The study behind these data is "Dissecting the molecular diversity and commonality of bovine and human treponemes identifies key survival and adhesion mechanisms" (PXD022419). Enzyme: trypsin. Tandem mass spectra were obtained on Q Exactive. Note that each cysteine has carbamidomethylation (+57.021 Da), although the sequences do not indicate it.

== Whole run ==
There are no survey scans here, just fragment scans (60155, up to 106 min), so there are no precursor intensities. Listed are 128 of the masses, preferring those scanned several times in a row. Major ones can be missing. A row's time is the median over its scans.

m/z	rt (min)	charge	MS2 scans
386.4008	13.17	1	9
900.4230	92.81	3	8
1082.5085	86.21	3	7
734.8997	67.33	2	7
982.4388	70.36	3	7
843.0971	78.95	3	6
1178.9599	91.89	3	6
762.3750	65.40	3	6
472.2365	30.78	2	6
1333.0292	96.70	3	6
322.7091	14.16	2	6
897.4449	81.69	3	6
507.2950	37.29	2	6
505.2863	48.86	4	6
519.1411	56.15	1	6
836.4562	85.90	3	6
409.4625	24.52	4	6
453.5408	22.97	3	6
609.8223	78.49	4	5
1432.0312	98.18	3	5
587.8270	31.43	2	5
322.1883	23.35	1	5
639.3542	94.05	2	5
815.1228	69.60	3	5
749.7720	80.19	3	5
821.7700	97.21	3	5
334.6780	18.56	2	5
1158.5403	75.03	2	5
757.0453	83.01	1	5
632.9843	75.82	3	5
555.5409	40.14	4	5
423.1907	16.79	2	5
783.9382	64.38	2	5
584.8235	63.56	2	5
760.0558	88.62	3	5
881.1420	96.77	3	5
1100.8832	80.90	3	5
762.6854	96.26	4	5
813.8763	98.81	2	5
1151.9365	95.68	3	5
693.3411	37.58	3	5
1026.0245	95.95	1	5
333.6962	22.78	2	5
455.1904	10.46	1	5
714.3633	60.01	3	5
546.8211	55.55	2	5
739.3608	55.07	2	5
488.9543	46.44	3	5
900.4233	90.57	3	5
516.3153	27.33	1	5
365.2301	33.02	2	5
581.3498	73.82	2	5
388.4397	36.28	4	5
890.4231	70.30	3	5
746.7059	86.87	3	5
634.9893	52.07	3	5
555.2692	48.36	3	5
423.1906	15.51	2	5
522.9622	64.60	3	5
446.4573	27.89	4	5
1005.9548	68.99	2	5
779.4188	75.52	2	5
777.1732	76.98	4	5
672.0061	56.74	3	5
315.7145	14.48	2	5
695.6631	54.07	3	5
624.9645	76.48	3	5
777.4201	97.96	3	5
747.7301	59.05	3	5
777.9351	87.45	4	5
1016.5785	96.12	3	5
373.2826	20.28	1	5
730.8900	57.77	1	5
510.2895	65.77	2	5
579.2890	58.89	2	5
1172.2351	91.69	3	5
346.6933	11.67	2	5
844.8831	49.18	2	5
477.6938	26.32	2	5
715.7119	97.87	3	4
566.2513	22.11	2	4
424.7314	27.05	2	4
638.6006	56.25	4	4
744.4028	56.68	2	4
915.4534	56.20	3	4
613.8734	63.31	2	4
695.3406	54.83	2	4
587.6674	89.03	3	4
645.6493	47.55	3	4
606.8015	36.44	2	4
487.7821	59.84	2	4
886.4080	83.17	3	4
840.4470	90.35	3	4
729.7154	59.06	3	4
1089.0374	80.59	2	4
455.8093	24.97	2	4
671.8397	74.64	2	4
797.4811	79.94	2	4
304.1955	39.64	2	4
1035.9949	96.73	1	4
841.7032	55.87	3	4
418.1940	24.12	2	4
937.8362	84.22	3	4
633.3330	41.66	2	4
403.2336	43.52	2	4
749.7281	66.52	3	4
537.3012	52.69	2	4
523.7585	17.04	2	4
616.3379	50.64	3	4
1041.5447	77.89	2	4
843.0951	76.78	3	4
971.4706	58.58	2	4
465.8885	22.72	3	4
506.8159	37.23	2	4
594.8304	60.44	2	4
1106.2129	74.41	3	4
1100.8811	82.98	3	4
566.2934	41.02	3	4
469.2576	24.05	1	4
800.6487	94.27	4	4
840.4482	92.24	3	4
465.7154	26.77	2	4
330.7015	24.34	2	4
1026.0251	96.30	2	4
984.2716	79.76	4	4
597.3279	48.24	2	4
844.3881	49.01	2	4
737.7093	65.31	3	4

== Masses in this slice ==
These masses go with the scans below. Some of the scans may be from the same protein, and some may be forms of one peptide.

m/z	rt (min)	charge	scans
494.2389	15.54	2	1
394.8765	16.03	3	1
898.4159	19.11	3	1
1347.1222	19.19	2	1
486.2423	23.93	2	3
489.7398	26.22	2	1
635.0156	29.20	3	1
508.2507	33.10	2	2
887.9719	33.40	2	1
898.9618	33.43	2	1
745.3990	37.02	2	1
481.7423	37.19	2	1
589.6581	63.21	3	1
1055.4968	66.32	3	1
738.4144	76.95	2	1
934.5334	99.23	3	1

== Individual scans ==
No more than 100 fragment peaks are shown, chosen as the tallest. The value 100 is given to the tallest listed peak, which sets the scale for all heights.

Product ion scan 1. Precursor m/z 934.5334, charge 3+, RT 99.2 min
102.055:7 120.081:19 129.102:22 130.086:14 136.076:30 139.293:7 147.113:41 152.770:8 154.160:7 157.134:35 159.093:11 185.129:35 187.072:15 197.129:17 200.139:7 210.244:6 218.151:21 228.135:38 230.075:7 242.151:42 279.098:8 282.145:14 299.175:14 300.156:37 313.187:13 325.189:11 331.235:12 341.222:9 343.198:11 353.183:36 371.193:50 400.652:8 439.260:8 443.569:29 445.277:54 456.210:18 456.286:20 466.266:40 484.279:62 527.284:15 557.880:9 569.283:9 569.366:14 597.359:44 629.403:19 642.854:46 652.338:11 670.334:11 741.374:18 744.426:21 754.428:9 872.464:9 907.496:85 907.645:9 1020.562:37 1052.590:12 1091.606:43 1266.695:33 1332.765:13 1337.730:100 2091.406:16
Candidate: EGLALIN(+0.98)GTTVLTAIGALALYDAINLAK picked at isotope +1
Estimated probability: 90%
Identified fragments: 1337.730 is b14-18 | 907.496 is y8 | 484.279 is b5 | 445.277 is y4 | 371.193 is b4 | 597.359 is b6 | 1091.606 is y10 | 242.151 is int. GLA | 147.113 is y1 | 466.266 is b5-18 | 228.135 is int. IN | 300.156 is b3 | 1020.562 is y9 | 353.183 is b4-18 | 185.129 is int. LA | 157.134 is int. LA-28 | 1266.695 is b13-18 | 136.076 is imm(Y) | 129.102 is y1-18 | 218.151 is y2 | 744.426 is y7 | 456.286 is a5 | 629.403 is y6 | 187.072 is b2 | 569.366 is a6 | 130.086 is y1-17 | 282.145 is b3-18 | 1332.765 is y13 | 313.187 is int. AIGA | 331.235 is y3 | 343.198 is a4 | 341.222 is int. INL | 279.098 is int. YD | 200.139 is y2-18 | 102.055 is a1

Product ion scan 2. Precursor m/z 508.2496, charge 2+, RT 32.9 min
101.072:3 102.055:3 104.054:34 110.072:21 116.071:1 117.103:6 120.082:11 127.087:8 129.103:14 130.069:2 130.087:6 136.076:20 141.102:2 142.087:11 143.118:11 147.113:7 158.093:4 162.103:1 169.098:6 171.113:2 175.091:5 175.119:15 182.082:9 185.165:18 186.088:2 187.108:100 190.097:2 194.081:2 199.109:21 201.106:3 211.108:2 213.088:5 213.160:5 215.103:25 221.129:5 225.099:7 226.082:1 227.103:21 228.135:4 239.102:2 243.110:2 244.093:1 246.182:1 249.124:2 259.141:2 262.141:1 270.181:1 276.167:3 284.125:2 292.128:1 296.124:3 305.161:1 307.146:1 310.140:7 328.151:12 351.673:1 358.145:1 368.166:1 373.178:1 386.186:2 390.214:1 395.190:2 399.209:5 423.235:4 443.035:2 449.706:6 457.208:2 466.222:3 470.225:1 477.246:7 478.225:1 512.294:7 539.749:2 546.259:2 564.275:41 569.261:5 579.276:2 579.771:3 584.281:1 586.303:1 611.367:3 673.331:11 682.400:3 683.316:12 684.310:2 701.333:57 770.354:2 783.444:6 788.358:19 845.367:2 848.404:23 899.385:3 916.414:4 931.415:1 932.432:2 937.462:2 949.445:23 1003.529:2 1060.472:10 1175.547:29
Candidate: VQDSYTFR
Estimated probability: 90%
Identified fragments: 136.076 is imm(Y) | 788.358 is y6 | 175.119 is y1 | 673.331 is y5 | 120.082 is imm(F) | 449.706 is y7-18^2 | 158.093 is y1-17 | 423.235 is y3 | 228.135 is b2 | 916.414 is y7 | 101.072 is imm(Q) | 899.385 is y7-17 | 211.108 is b2-17 | 770.354 is y6-18 | 305.161 is y2-17 | 586.303 is y4
Looks chimeric with: DVMPETFHSSNTR (3+), giving 215.103 is b2 | 276.167 is y2 | 477.246 is y4 | 564.275 is y5 | 701.333 is y6 | 848.404 is y7 | 949.445 is y8 | 1175.547 is y10

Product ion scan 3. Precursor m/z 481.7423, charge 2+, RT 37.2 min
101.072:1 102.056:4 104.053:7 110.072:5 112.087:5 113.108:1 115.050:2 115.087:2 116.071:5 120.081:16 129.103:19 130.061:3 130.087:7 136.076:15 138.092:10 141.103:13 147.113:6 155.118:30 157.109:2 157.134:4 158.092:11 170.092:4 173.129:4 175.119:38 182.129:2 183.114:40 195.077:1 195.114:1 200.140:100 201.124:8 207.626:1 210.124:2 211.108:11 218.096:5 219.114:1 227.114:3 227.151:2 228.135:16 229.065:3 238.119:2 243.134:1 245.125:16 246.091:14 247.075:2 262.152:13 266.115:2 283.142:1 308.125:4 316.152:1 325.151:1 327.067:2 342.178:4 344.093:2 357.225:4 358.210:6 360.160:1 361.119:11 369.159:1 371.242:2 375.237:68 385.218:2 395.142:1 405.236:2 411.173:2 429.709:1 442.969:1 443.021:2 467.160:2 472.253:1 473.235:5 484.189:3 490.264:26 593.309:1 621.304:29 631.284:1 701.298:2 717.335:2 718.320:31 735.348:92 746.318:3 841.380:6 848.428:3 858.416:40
Candidate: NLNMDLSR
Estimated probability: 99%
Identified fragments: 200.140 is a2 | 735.348 is y6 | 375.237 is y3 | 183.114 is int. LS-18 | 175.119 is y1 | 718.320 is y6-17 | 621.304 is y5 | 490.264 is y4 | 228.135 is b2 | 245.125 is y2-17 | 246.091 is int. NM | 262.152 is y2 | 361.119 is int. NMD | 158.092 is y1-17 | 211.108 is b2-17 | 201.124 is int. LS | 104.053 is imm(M) | 358.210 is y3-17 | 112.087 is imm(R-17) | 218.096 is int. NM-28 | 173.129 is int. LS-28 | 357.225 is y3-18 | 342.178 is b3 | 848.428 is y7 | 717.335 is y6-18 | 157.109 is y1-18 | 247.075 is int. MD | 210.124 is b2-18 | 360.160 is int. MDL | 325.151 is b3-17 | 472.253 is y4-18 | 316.152 is int. DLS

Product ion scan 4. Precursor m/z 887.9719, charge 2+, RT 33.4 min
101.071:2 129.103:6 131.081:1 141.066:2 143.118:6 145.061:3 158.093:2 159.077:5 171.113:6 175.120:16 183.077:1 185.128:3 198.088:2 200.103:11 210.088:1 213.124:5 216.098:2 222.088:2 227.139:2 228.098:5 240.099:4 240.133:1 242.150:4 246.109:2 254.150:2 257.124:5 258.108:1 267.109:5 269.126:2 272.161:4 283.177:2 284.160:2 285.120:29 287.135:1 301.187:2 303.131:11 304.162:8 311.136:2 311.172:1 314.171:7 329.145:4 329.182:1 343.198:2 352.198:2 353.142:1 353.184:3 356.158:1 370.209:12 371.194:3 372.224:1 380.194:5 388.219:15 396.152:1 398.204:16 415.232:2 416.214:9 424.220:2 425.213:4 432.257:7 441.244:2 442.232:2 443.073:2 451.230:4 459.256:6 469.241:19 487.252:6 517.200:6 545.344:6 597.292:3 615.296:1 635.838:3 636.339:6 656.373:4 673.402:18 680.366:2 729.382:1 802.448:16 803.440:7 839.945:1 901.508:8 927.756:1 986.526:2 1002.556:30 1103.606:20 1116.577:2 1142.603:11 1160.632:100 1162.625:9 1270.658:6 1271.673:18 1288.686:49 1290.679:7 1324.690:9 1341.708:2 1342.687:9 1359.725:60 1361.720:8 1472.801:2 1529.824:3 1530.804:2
Candidate: SGTGLAQGTTVEQLKER
Estimated probability: 99%
Identified fragments: 1160.632 is y10 | 1359.725 is y12 | 1288.686 is y11 | 1002.556 is y8 | 285.120 is b4-18 | 1103.606 is y9 | 469.241 is b6-18 | 1271.673 is y11-17 | 673.402 is y5 | 802.448 is y6 | 398.204 is b5-18 | 175.120 is y1 | 388.219 is a5 | 370.209 is int. GLAQ | 303.131 is b4 | 200.103 is int. AQ | 1342.687 is y12-17 | 416.214 is b5 | 304.162 is y2 | 901.508 is y7 | 432.257 is y3 | 487.252 is b6 | 636.339 is y11-17^2 | 545.344 is y4 | 459.256 is a6 | 171.113 is int. GL | 143.118 is int. GL-28 | 228.098 is b3-18 | 159.077 is int. GT | 257.124 is int. AQG | 242.150 is int. QL | 656.373 is y5-17 | 272.161 is int. TGL | 240.099 is int. EQ-18 | 635.838 is y11-18^2 | 185.128 is int. LA | 371.194 is int. EQL | 145.061 is b2 | 1529.824 is y14 | 353.184 is int. EQL-18 | 415.232 is y3-17 | 216.098 is int. GTG | 254.150 is int. TGL-18 | 1472.801 is y13 | 101.071 is imm(Q) | 198.088 is int. GTG-18 | 246.109 is b3 | 1341.708 is y12-18 | 680.366 is y12^2 | 141.066 is int. GT-18 | 158.093 is y1-17 | 343.198 is int. TGLA | 329.182 is int. GTGL | 258.108 is int. EQ | 287.135 is y2-17 | 131.081 is int. GT-28

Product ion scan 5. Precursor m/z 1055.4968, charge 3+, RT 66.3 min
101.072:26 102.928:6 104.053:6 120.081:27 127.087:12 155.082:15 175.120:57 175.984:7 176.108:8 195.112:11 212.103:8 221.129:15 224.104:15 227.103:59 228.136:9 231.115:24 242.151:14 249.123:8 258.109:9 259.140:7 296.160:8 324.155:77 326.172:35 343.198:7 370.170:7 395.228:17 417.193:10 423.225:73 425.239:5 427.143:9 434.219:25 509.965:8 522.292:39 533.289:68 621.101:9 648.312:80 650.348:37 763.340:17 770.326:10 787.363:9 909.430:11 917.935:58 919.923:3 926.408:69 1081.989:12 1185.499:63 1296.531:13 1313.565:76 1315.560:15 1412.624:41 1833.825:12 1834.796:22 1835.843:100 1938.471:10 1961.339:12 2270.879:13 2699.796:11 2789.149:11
Candidate: FTLQEDAVGPGSQPPEVVQMQYDDVMQR
Estimated probability: 90%
Identified fragments: 648.312 is y5 | 324.155 is int. PPE | 1313.565 is y10 | 423.225 is int. PPEV | 926.408 is y7 | 533.289 is y4 | 1185.499 is y9 | 227.103 is int. PE | 917.935 is y15^2 | 175.120 is y1 | 1412.624 is y11 | 522.292 is int. PPEVV | 650.348 is int. PPEVVQ | 326.172 is int. PEV | 120.081 is imm(F) | 101.072 is imm(Q) | 434.219 is y3 | 231.115 is b2-18 | 763.340 is y6 | 155.082 is int. GP | 221.129 is a2 | 242.151 is int. LQ | 1296.531 is y10-17 | 127.087 is int. GP-28 | 195.112 is int. PP | 909.430 is y15-17^2 | 417.193 is y3-17 | 787.363 is b7-18 | 228.136 is int. VQ | 258.109 is int. QE | 212.103 is int. GPG | 249.123 is b2 | 343.198 is int. TLQ | 370.170 is int. PGSQ | 104.053 is imm(M) | 425.239 is int. PEVV

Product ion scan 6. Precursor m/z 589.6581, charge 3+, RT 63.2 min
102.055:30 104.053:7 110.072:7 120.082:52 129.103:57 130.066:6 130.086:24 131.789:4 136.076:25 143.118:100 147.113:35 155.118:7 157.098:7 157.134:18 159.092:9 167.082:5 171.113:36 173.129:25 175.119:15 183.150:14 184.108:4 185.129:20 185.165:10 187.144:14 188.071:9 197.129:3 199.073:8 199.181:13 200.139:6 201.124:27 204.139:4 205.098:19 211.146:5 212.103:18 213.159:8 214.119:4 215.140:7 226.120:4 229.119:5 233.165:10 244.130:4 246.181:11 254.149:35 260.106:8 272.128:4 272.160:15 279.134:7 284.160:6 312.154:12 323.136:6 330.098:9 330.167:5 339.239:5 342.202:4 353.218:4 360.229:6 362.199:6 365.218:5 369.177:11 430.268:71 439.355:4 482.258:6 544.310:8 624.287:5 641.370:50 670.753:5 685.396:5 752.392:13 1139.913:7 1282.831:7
Candidate: unassigned

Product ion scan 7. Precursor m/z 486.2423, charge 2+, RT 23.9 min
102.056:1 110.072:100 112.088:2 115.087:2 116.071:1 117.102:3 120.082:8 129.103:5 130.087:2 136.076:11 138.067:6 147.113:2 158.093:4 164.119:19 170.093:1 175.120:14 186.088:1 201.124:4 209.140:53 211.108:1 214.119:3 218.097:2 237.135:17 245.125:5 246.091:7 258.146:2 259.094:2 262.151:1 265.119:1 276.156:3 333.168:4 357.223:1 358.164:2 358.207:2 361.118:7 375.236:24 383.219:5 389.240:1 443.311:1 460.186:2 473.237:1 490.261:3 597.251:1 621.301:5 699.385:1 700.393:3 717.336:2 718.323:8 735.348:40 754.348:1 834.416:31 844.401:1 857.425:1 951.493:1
Candidate: HVNMDLSR
Estimated probability: 99%
Identified fragments: 110.072 is imm(H) | 209.140 is a2 | 735.348 is y6 | 834.416 is y7 | 375.236 is y3 | 237.135 is b2 | 175.120 is y1 | 718.323 is y6-17 | 246.091 is int. NM | 361.118 is int. NMD | 245.125 is y2-17 | 621.301 is y5 | 158.093 is y1-17 | 333.168 is b3-18 | 201.124 is int. LS | 214.119 is int. VN | 490.261 is y4 | 460.186 is int. VNMD | 112.088 is imm(R-17) | 358.207 is y3-17 | 218.097 is int. NM-28 | 717.336 is y6-18 | 473.237 is y4-17 | 262.151 is y2 | 357.223 is y3-18 | 597.251 is b5

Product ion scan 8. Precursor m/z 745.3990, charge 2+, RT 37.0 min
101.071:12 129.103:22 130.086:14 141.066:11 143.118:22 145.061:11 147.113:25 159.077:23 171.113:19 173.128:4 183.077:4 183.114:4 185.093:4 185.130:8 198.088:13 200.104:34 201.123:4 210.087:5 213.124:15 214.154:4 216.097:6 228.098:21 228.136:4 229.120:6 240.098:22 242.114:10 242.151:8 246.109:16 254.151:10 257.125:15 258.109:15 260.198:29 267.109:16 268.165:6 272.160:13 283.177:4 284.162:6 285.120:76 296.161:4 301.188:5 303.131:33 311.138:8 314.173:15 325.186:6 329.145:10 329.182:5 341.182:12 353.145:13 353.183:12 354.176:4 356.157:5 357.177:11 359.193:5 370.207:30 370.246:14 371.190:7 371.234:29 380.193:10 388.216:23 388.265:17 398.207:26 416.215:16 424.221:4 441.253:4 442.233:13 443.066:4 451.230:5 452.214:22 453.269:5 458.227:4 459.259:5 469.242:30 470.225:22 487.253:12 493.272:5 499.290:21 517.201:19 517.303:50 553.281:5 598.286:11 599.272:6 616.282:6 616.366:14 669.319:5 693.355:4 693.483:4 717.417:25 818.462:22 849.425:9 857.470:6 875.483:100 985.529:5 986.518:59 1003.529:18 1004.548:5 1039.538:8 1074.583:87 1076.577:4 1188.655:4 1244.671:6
Against scan 4, the neutral mass is about 285.15 Da lighter. The peaks in common include that scan's b2, b3, b4, b5 and b6. Moved by the same mass: scan 4's y3 to 147.113 (y1 here), y4 to 260.198 (y2 here), y6 to 517.303 (y4 here), y7 to 616.366 (y5 here), y8 to 717.417 (y6 here).
Candidate: SGTGLAQGTTVEQLK
Estimated probability: 99%
Identified fragments: 875.483 is y8 | 1074.583 is y10 | 285.120 is b4-18 | 986.518 is y9-17 | 517.303 is y4 | 200.104 is int. AQ | 303.131 is b4 | 370.207 is int. GLAQ | 469.242 is b6-18 | 260.198 is y2 | 371.234 is y3-17 | 398.207 is b5-18 | 717.417 is y6 | 147.113 is y1 | 159.077 is int. GT | 818.462 is y7 | 143.118 is int. GL-28 | 240.098 is int. EQ-18 | 129.103 is y1-18 | 499.290 is y4-18 | 228.098 is b3-18 | 171.113 is int. GL | 416.215 is b5 | 246.109 is b3 | 258.109 is int. EQ | 257.125 is int. AQG | 130.086 is y1-17 | 616.366 is y5 | 370.246 is y3-18 | 272.160 is int. TGL | 198.088 is int. GTG-18 | 101.071 is imm(Q) | 353.183 is int. EQL-18 | 487.253 is b6 | 598.286 is b7-17 | 141.066 is int. GT-18 | 145.061 is b2 | 357.177 is int. VEQ | 254.151 is int. TGL-18 | 242.151 is int. QL | 185.130 is int. LA | 371.190 is int. EQL | 216.097 is int. GTG | 857.470 is y8-18 | 1244.671 is y12 | 229.120 is int. VE | 985.529 is y9-18 | 359.193 is int. GTTV | 329.182 is int. GTGL | 459.259 is a6 | 493.272 is y9-18^2 | 201.123 is int. TV | 458.227 is int. TVEQ | 214.154 is int. QL-28 | 173.128 is int. TV-28 | 183.114 is int. TV-18

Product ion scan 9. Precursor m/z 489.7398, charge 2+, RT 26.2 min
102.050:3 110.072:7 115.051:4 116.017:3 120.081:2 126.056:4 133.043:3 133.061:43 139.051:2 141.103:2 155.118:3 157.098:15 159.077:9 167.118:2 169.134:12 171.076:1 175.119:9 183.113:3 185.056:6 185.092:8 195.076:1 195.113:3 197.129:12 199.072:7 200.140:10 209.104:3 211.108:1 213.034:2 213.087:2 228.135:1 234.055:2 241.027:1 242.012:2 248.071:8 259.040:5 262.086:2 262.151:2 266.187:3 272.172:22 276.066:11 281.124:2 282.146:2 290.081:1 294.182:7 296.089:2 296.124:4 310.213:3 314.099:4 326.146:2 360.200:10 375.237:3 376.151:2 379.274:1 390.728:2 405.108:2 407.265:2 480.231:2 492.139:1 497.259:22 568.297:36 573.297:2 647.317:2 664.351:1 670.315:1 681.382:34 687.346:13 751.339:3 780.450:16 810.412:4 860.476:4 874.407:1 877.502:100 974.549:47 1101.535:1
Against scan 3, the neutral mass is about 16.00 Da heavier. Shared peaks include that scan's b2, y1, y2 and y3. Moved by the same mass: scan 3's y6 to 751.339.
Candidate: NLNM(+15.99)DLSR
Estimated probability: 90%
Identified fragments: 687.346 is y6-64 | 200.140 is a2 | 175.119 is y1 | 751.339 is y6 | 375.237 is y3 | 262.151 is y2 | 573.297 is y5-64 | 211.108 is b2-17 | 228.135 is b2

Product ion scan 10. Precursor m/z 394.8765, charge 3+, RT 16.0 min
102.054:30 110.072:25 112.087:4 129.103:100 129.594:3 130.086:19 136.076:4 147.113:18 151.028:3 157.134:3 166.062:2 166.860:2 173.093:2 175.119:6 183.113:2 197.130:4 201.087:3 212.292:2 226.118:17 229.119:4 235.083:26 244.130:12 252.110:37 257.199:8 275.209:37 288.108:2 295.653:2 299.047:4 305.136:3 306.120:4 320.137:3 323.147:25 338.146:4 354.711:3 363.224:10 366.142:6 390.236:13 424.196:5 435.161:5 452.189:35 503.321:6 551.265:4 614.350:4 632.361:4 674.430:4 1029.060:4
Candidate: NHAEVELDKK
Estimated probability: 99%
Identified fragments: 129.103 is y1-18 | 275.209 is y2 | 252.110 is b2 | 452.189 is b4 | 235.083 is b2-17 | 110.072 is imm(H) | 323.147 is b3 | 130.086 is y1-17 | 147.113 is y1 | 390.236 is y3 | 244.130 is int. DK | 257.199 is y2-18 | 503.321 is y4 | 435.161 is b4-17 | 424.196 is a4 | 632.361 is y5 | 338.146 is int. HAE | 551.265 is b5 | 614.350 is y5-18 | 306.120 is b3-17 | 229.119 is int. EV | 320.137 is int. HAE-18 | 201.087 is int. AE | 305.136 is b3-18 | 129.594 is y2-17^2 | 173.093 is int. AE-28

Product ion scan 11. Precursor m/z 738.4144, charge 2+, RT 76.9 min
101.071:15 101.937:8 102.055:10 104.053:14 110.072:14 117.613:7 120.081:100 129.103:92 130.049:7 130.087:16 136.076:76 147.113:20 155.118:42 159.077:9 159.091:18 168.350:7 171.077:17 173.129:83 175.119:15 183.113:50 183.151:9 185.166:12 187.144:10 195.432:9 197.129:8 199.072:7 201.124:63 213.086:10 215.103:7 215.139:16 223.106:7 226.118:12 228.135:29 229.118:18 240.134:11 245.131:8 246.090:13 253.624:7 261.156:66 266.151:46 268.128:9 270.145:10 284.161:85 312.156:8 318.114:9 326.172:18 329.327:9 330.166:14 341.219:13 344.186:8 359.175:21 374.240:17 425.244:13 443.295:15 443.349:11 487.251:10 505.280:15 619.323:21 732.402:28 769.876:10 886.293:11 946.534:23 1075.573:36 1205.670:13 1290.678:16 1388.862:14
Candidate: LSTVETLLNMLNK
Estimated probability: 99%
Identified fragments: 129.103 is y1-18 | 284.161 is b3-18 | 173.129 is a2 | 261.156 is y2 | 201.124 is b2 | 183.113 is b2-18 | 1075.573 is y9 | 732.402 is y6 | 946.534 is y8 | 359.175 is int. LNM | 619.323 is y5 | 147.113 is y1 | 374.240 is y3 | 130.087 is y1-17 | 505.280 is y4 | 104.053 is imm(M) | 330.166 is int. TVE | 341.219 is int. LLN | 102.055 is imm(E) | 312.156 is int. TVE-18

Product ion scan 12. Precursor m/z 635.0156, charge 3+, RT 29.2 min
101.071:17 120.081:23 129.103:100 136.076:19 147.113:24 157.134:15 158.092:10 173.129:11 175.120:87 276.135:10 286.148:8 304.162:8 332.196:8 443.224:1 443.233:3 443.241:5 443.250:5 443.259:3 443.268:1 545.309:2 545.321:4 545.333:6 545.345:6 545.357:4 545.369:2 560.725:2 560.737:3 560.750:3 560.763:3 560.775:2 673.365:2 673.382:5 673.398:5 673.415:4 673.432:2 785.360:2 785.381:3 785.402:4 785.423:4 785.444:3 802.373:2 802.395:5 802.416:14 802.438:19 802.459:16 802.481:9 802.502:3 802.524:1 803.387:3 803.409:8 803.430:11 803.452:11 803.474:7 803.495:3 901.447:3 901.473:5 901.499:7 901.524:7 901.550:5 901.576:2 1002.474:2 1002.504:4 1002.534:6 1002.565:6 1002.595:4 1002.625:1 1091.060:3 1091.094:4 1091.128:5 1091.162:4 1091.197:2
Relative to scan 4, the neutral mass is about 128.10 Da heavier. The peaks in common include scan 4's y1, y2, y4, y5, y6, y7 and y8.
Candidate: KSGTGLAQGTTVEQLKER
Estimated probability: 90%
Identified fragments: 175.120 is y1 | 802.438 is y6 | 101.071 is imm(Q) | 158.092 is y1-17 | 286.148 is y2-18 | 304.162 is y2 | 901.499 is y7 | 1002.534 is b11 | 1002.565 is y8 | 545.345 is y4 | 901.473 is b10 | 673.398 is y5 | 785.423 is y6-17

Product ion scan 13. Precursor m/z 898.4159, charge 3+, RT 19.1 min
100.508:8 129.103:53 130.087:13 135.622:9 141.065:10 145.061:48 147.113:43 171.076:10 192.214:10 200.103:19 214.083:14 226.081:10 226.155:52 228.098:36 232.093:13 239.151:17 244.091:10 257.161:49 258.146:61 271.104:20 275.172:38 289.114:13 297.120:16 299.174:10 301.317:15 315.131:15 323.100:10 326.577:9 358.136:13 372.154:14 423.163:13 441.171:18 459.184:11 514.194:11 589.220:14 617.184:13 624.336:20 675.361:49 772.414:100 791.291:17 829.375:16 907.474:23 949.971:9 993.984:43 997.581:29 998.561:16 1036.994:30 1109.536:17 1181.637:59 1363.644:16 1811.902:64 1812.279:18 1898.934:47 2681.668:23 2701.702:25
Candidate: SGTSGSGSSSSGGSGGSGGNPSPKPTEAVQK
Estimated probability: 90%
Identified fragments: 772.414 is y7 | 1811.902 is y20 | 258.146 is y2-17 | 1181.637 is y11 | 129.103 is y1-18 | 226.155 is int. PK | 675.361 is y6 | 257.161 is y2-18 | 145.061 is b2 | 1898.934 is y21 | 147.113 is y1 | 275.172 is y2 | 228.098 is b3-18 | 1036.994 is y23^2 | 997.581 is y9 | 624.336 is int. PKPTEA | 315.131 is b4-18 | 372.154 is b5-18 | 214.083 is int. SGS-18 | 232.093 is int. SGS | 130.087 is y1-17 | 289.114 is int. SGSG | 459.184 is b6-18 | 299.174 is int. AVQ | 949.971 is y21^2

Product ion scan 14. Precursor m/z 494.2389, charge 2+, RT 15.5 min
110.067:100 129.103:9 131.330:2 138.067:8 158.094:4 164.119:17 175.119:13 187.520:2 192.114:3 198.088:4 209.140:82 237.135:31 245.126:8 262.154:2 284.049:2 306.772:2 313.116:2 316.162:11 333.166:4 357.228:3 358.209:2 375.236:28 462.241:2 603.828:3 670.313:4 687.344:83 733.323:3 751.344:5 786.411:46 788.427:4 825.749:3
Relative to scan 7, the neutral mass is about 15.99 Da heavier. Shared peaks include scan 7's b2, y1, y2 and y3. Shifted by that mass: that scan's y6 to 751.344.
Candidate: HVNM(+15.99)DLSR
Estimated probability: 99%
Identified fragments: 687.344 is y6-64 | 209.140 is a2 | 786.411 is y7-64 | 237.135 is b2 | 375.236 is y3 | 175.119 is y1 | 245.126 is y2-17 | 751.344 is y6 | 158.094 is y1-17 | 333.166 is b3-18 | 357.228 is y3-18 | 262.154 is y2 | 358.209 is y3-17 | 462.241 is prec-64^2

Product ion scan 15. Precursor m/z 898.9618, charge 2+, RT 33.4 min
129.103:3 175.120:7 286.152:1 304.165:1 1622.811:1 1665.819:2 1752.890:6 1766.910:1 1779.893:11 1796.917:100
Candidate: SGTGLAQGTTVEQLKER, carrying a sodium ion in place of a proton (+21.982 Da) at an undetermined site
Estimated probability: 40%
Identified fragments: 1796.917 is prec | 175.120 is y1 | 1622.811 is b16 | 286.152 is y2-18 | 304.165 is y2

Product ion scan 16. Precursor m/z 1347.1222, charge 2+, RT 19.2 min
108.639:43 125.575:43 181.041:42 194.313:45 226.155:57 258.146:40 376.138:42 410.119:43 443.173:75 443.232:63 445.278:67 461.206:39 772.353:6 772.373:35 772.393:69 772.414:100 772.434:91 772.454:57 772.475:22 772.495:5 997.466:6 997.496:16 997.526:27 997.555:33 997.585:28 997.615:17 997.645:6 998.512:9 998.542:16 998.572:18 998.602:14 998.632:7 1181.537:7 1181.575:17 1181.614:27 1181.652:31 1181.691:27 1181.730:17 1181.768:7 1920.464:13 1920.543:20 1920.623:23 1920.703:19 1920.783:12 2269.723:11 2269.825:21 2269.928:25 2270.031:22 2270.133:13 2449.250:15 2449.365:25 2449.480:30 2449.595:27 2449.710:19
Candidate: SGTSGSGSSSSGGSGGSGGNPSPKPTEAVQK
Estimated probability: 60%
Identified fragments: 772.414 is y7 | 445.278 is y4 | 258.146 is y2-17 | 997.555 is y9 | 1181.652 is y11

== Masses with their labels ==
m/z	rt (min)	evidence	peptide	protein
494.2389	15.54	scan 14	HVNM(+15.99)DLSR	Factor H binding protein B domain-containing protein (A0A0B7GVB5)
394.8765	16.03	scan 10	NHAEVELDKK	hutH
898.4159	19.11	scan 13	SGTSGSGSSSSGGSGGSGGNPSPKPTEAVQK	Factor H binding protein B domain-containing protein (A0A0B7GVB5)
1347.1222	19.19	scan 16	SGTSGSGSSSSGGSGGSGGNPSPKPTEAVQK (uncertain)	Factor H binding protein B domain-containing protein (A0A0B7GVB5), if the peptide is right
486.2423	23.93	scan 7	HVNMDLSR	Factor H binding protein B domain-containing protein (A0A0B7GVB5)
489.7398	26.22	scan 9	NLNM(+15.99)DLSR	Factor H binding protein B domain-containing protein (A0A0B7GVB5)
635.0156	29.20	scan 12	KSGTGLAQGTTVEQLKER	Factor H binding protein B domain-containing protein (A0A0B7GVB5)
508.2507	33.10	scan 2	VQDSYTFR	hutH
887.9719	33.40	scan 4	SGTGLAQGTTVEQLKER	Factor H binding protein B domain-containing protein (A0A0B7GVB5)
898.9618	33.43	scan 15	SGTGLAQGTTVEQLKER plus a sodium ion in place of a proton (+21.982 Da), site not determined (only a guess)	Factor H binding protein B domain-containing protein (A0A0B7GVB5), if the peptide is right
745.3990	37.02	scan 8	SGTGLAQGTTVEQLK	Factor H binding protein B domain-containing protein (A0A0B7GVB5)
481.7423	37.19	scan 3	NLNMDLSR	Factor H binding protein B domain-containing protein (A0A0B7GVB5)
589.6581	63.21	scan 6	unknown	-
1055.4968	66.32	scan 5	FTLQEDAVGPGSQPPEVVQMQYDDVMQR	a variant or close relative of Factor H binding protein B domain-containing protein (A0A0B7GVB5)
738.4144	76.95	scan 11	LSTVETLLNMLNK	hutH
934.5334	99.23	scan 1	EGLALIN(+0.98)GTTVLTAIGALALYDAINLAK picked at isotope +1	hutH

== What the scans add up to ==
- Scans 1, 2, 10 and 11: 4 peptides of Histidine ammonia-lyase (hutH, A0AAE6M7T2, Treponema phagedenis). These scans cover residues 21-30, 116-128, 189-216 and 274-281 of its 513 residues.
- Scans 3, 4, 5, 7, 8, 9, 12, 13 and 14: 7 peptides of Factor H binding protein B domain-containing protein (TPHV1_40117, A0A0B7GVB5, Treponema phagedenis) or of its close relatives. Scans 15 and 16 may belong here too.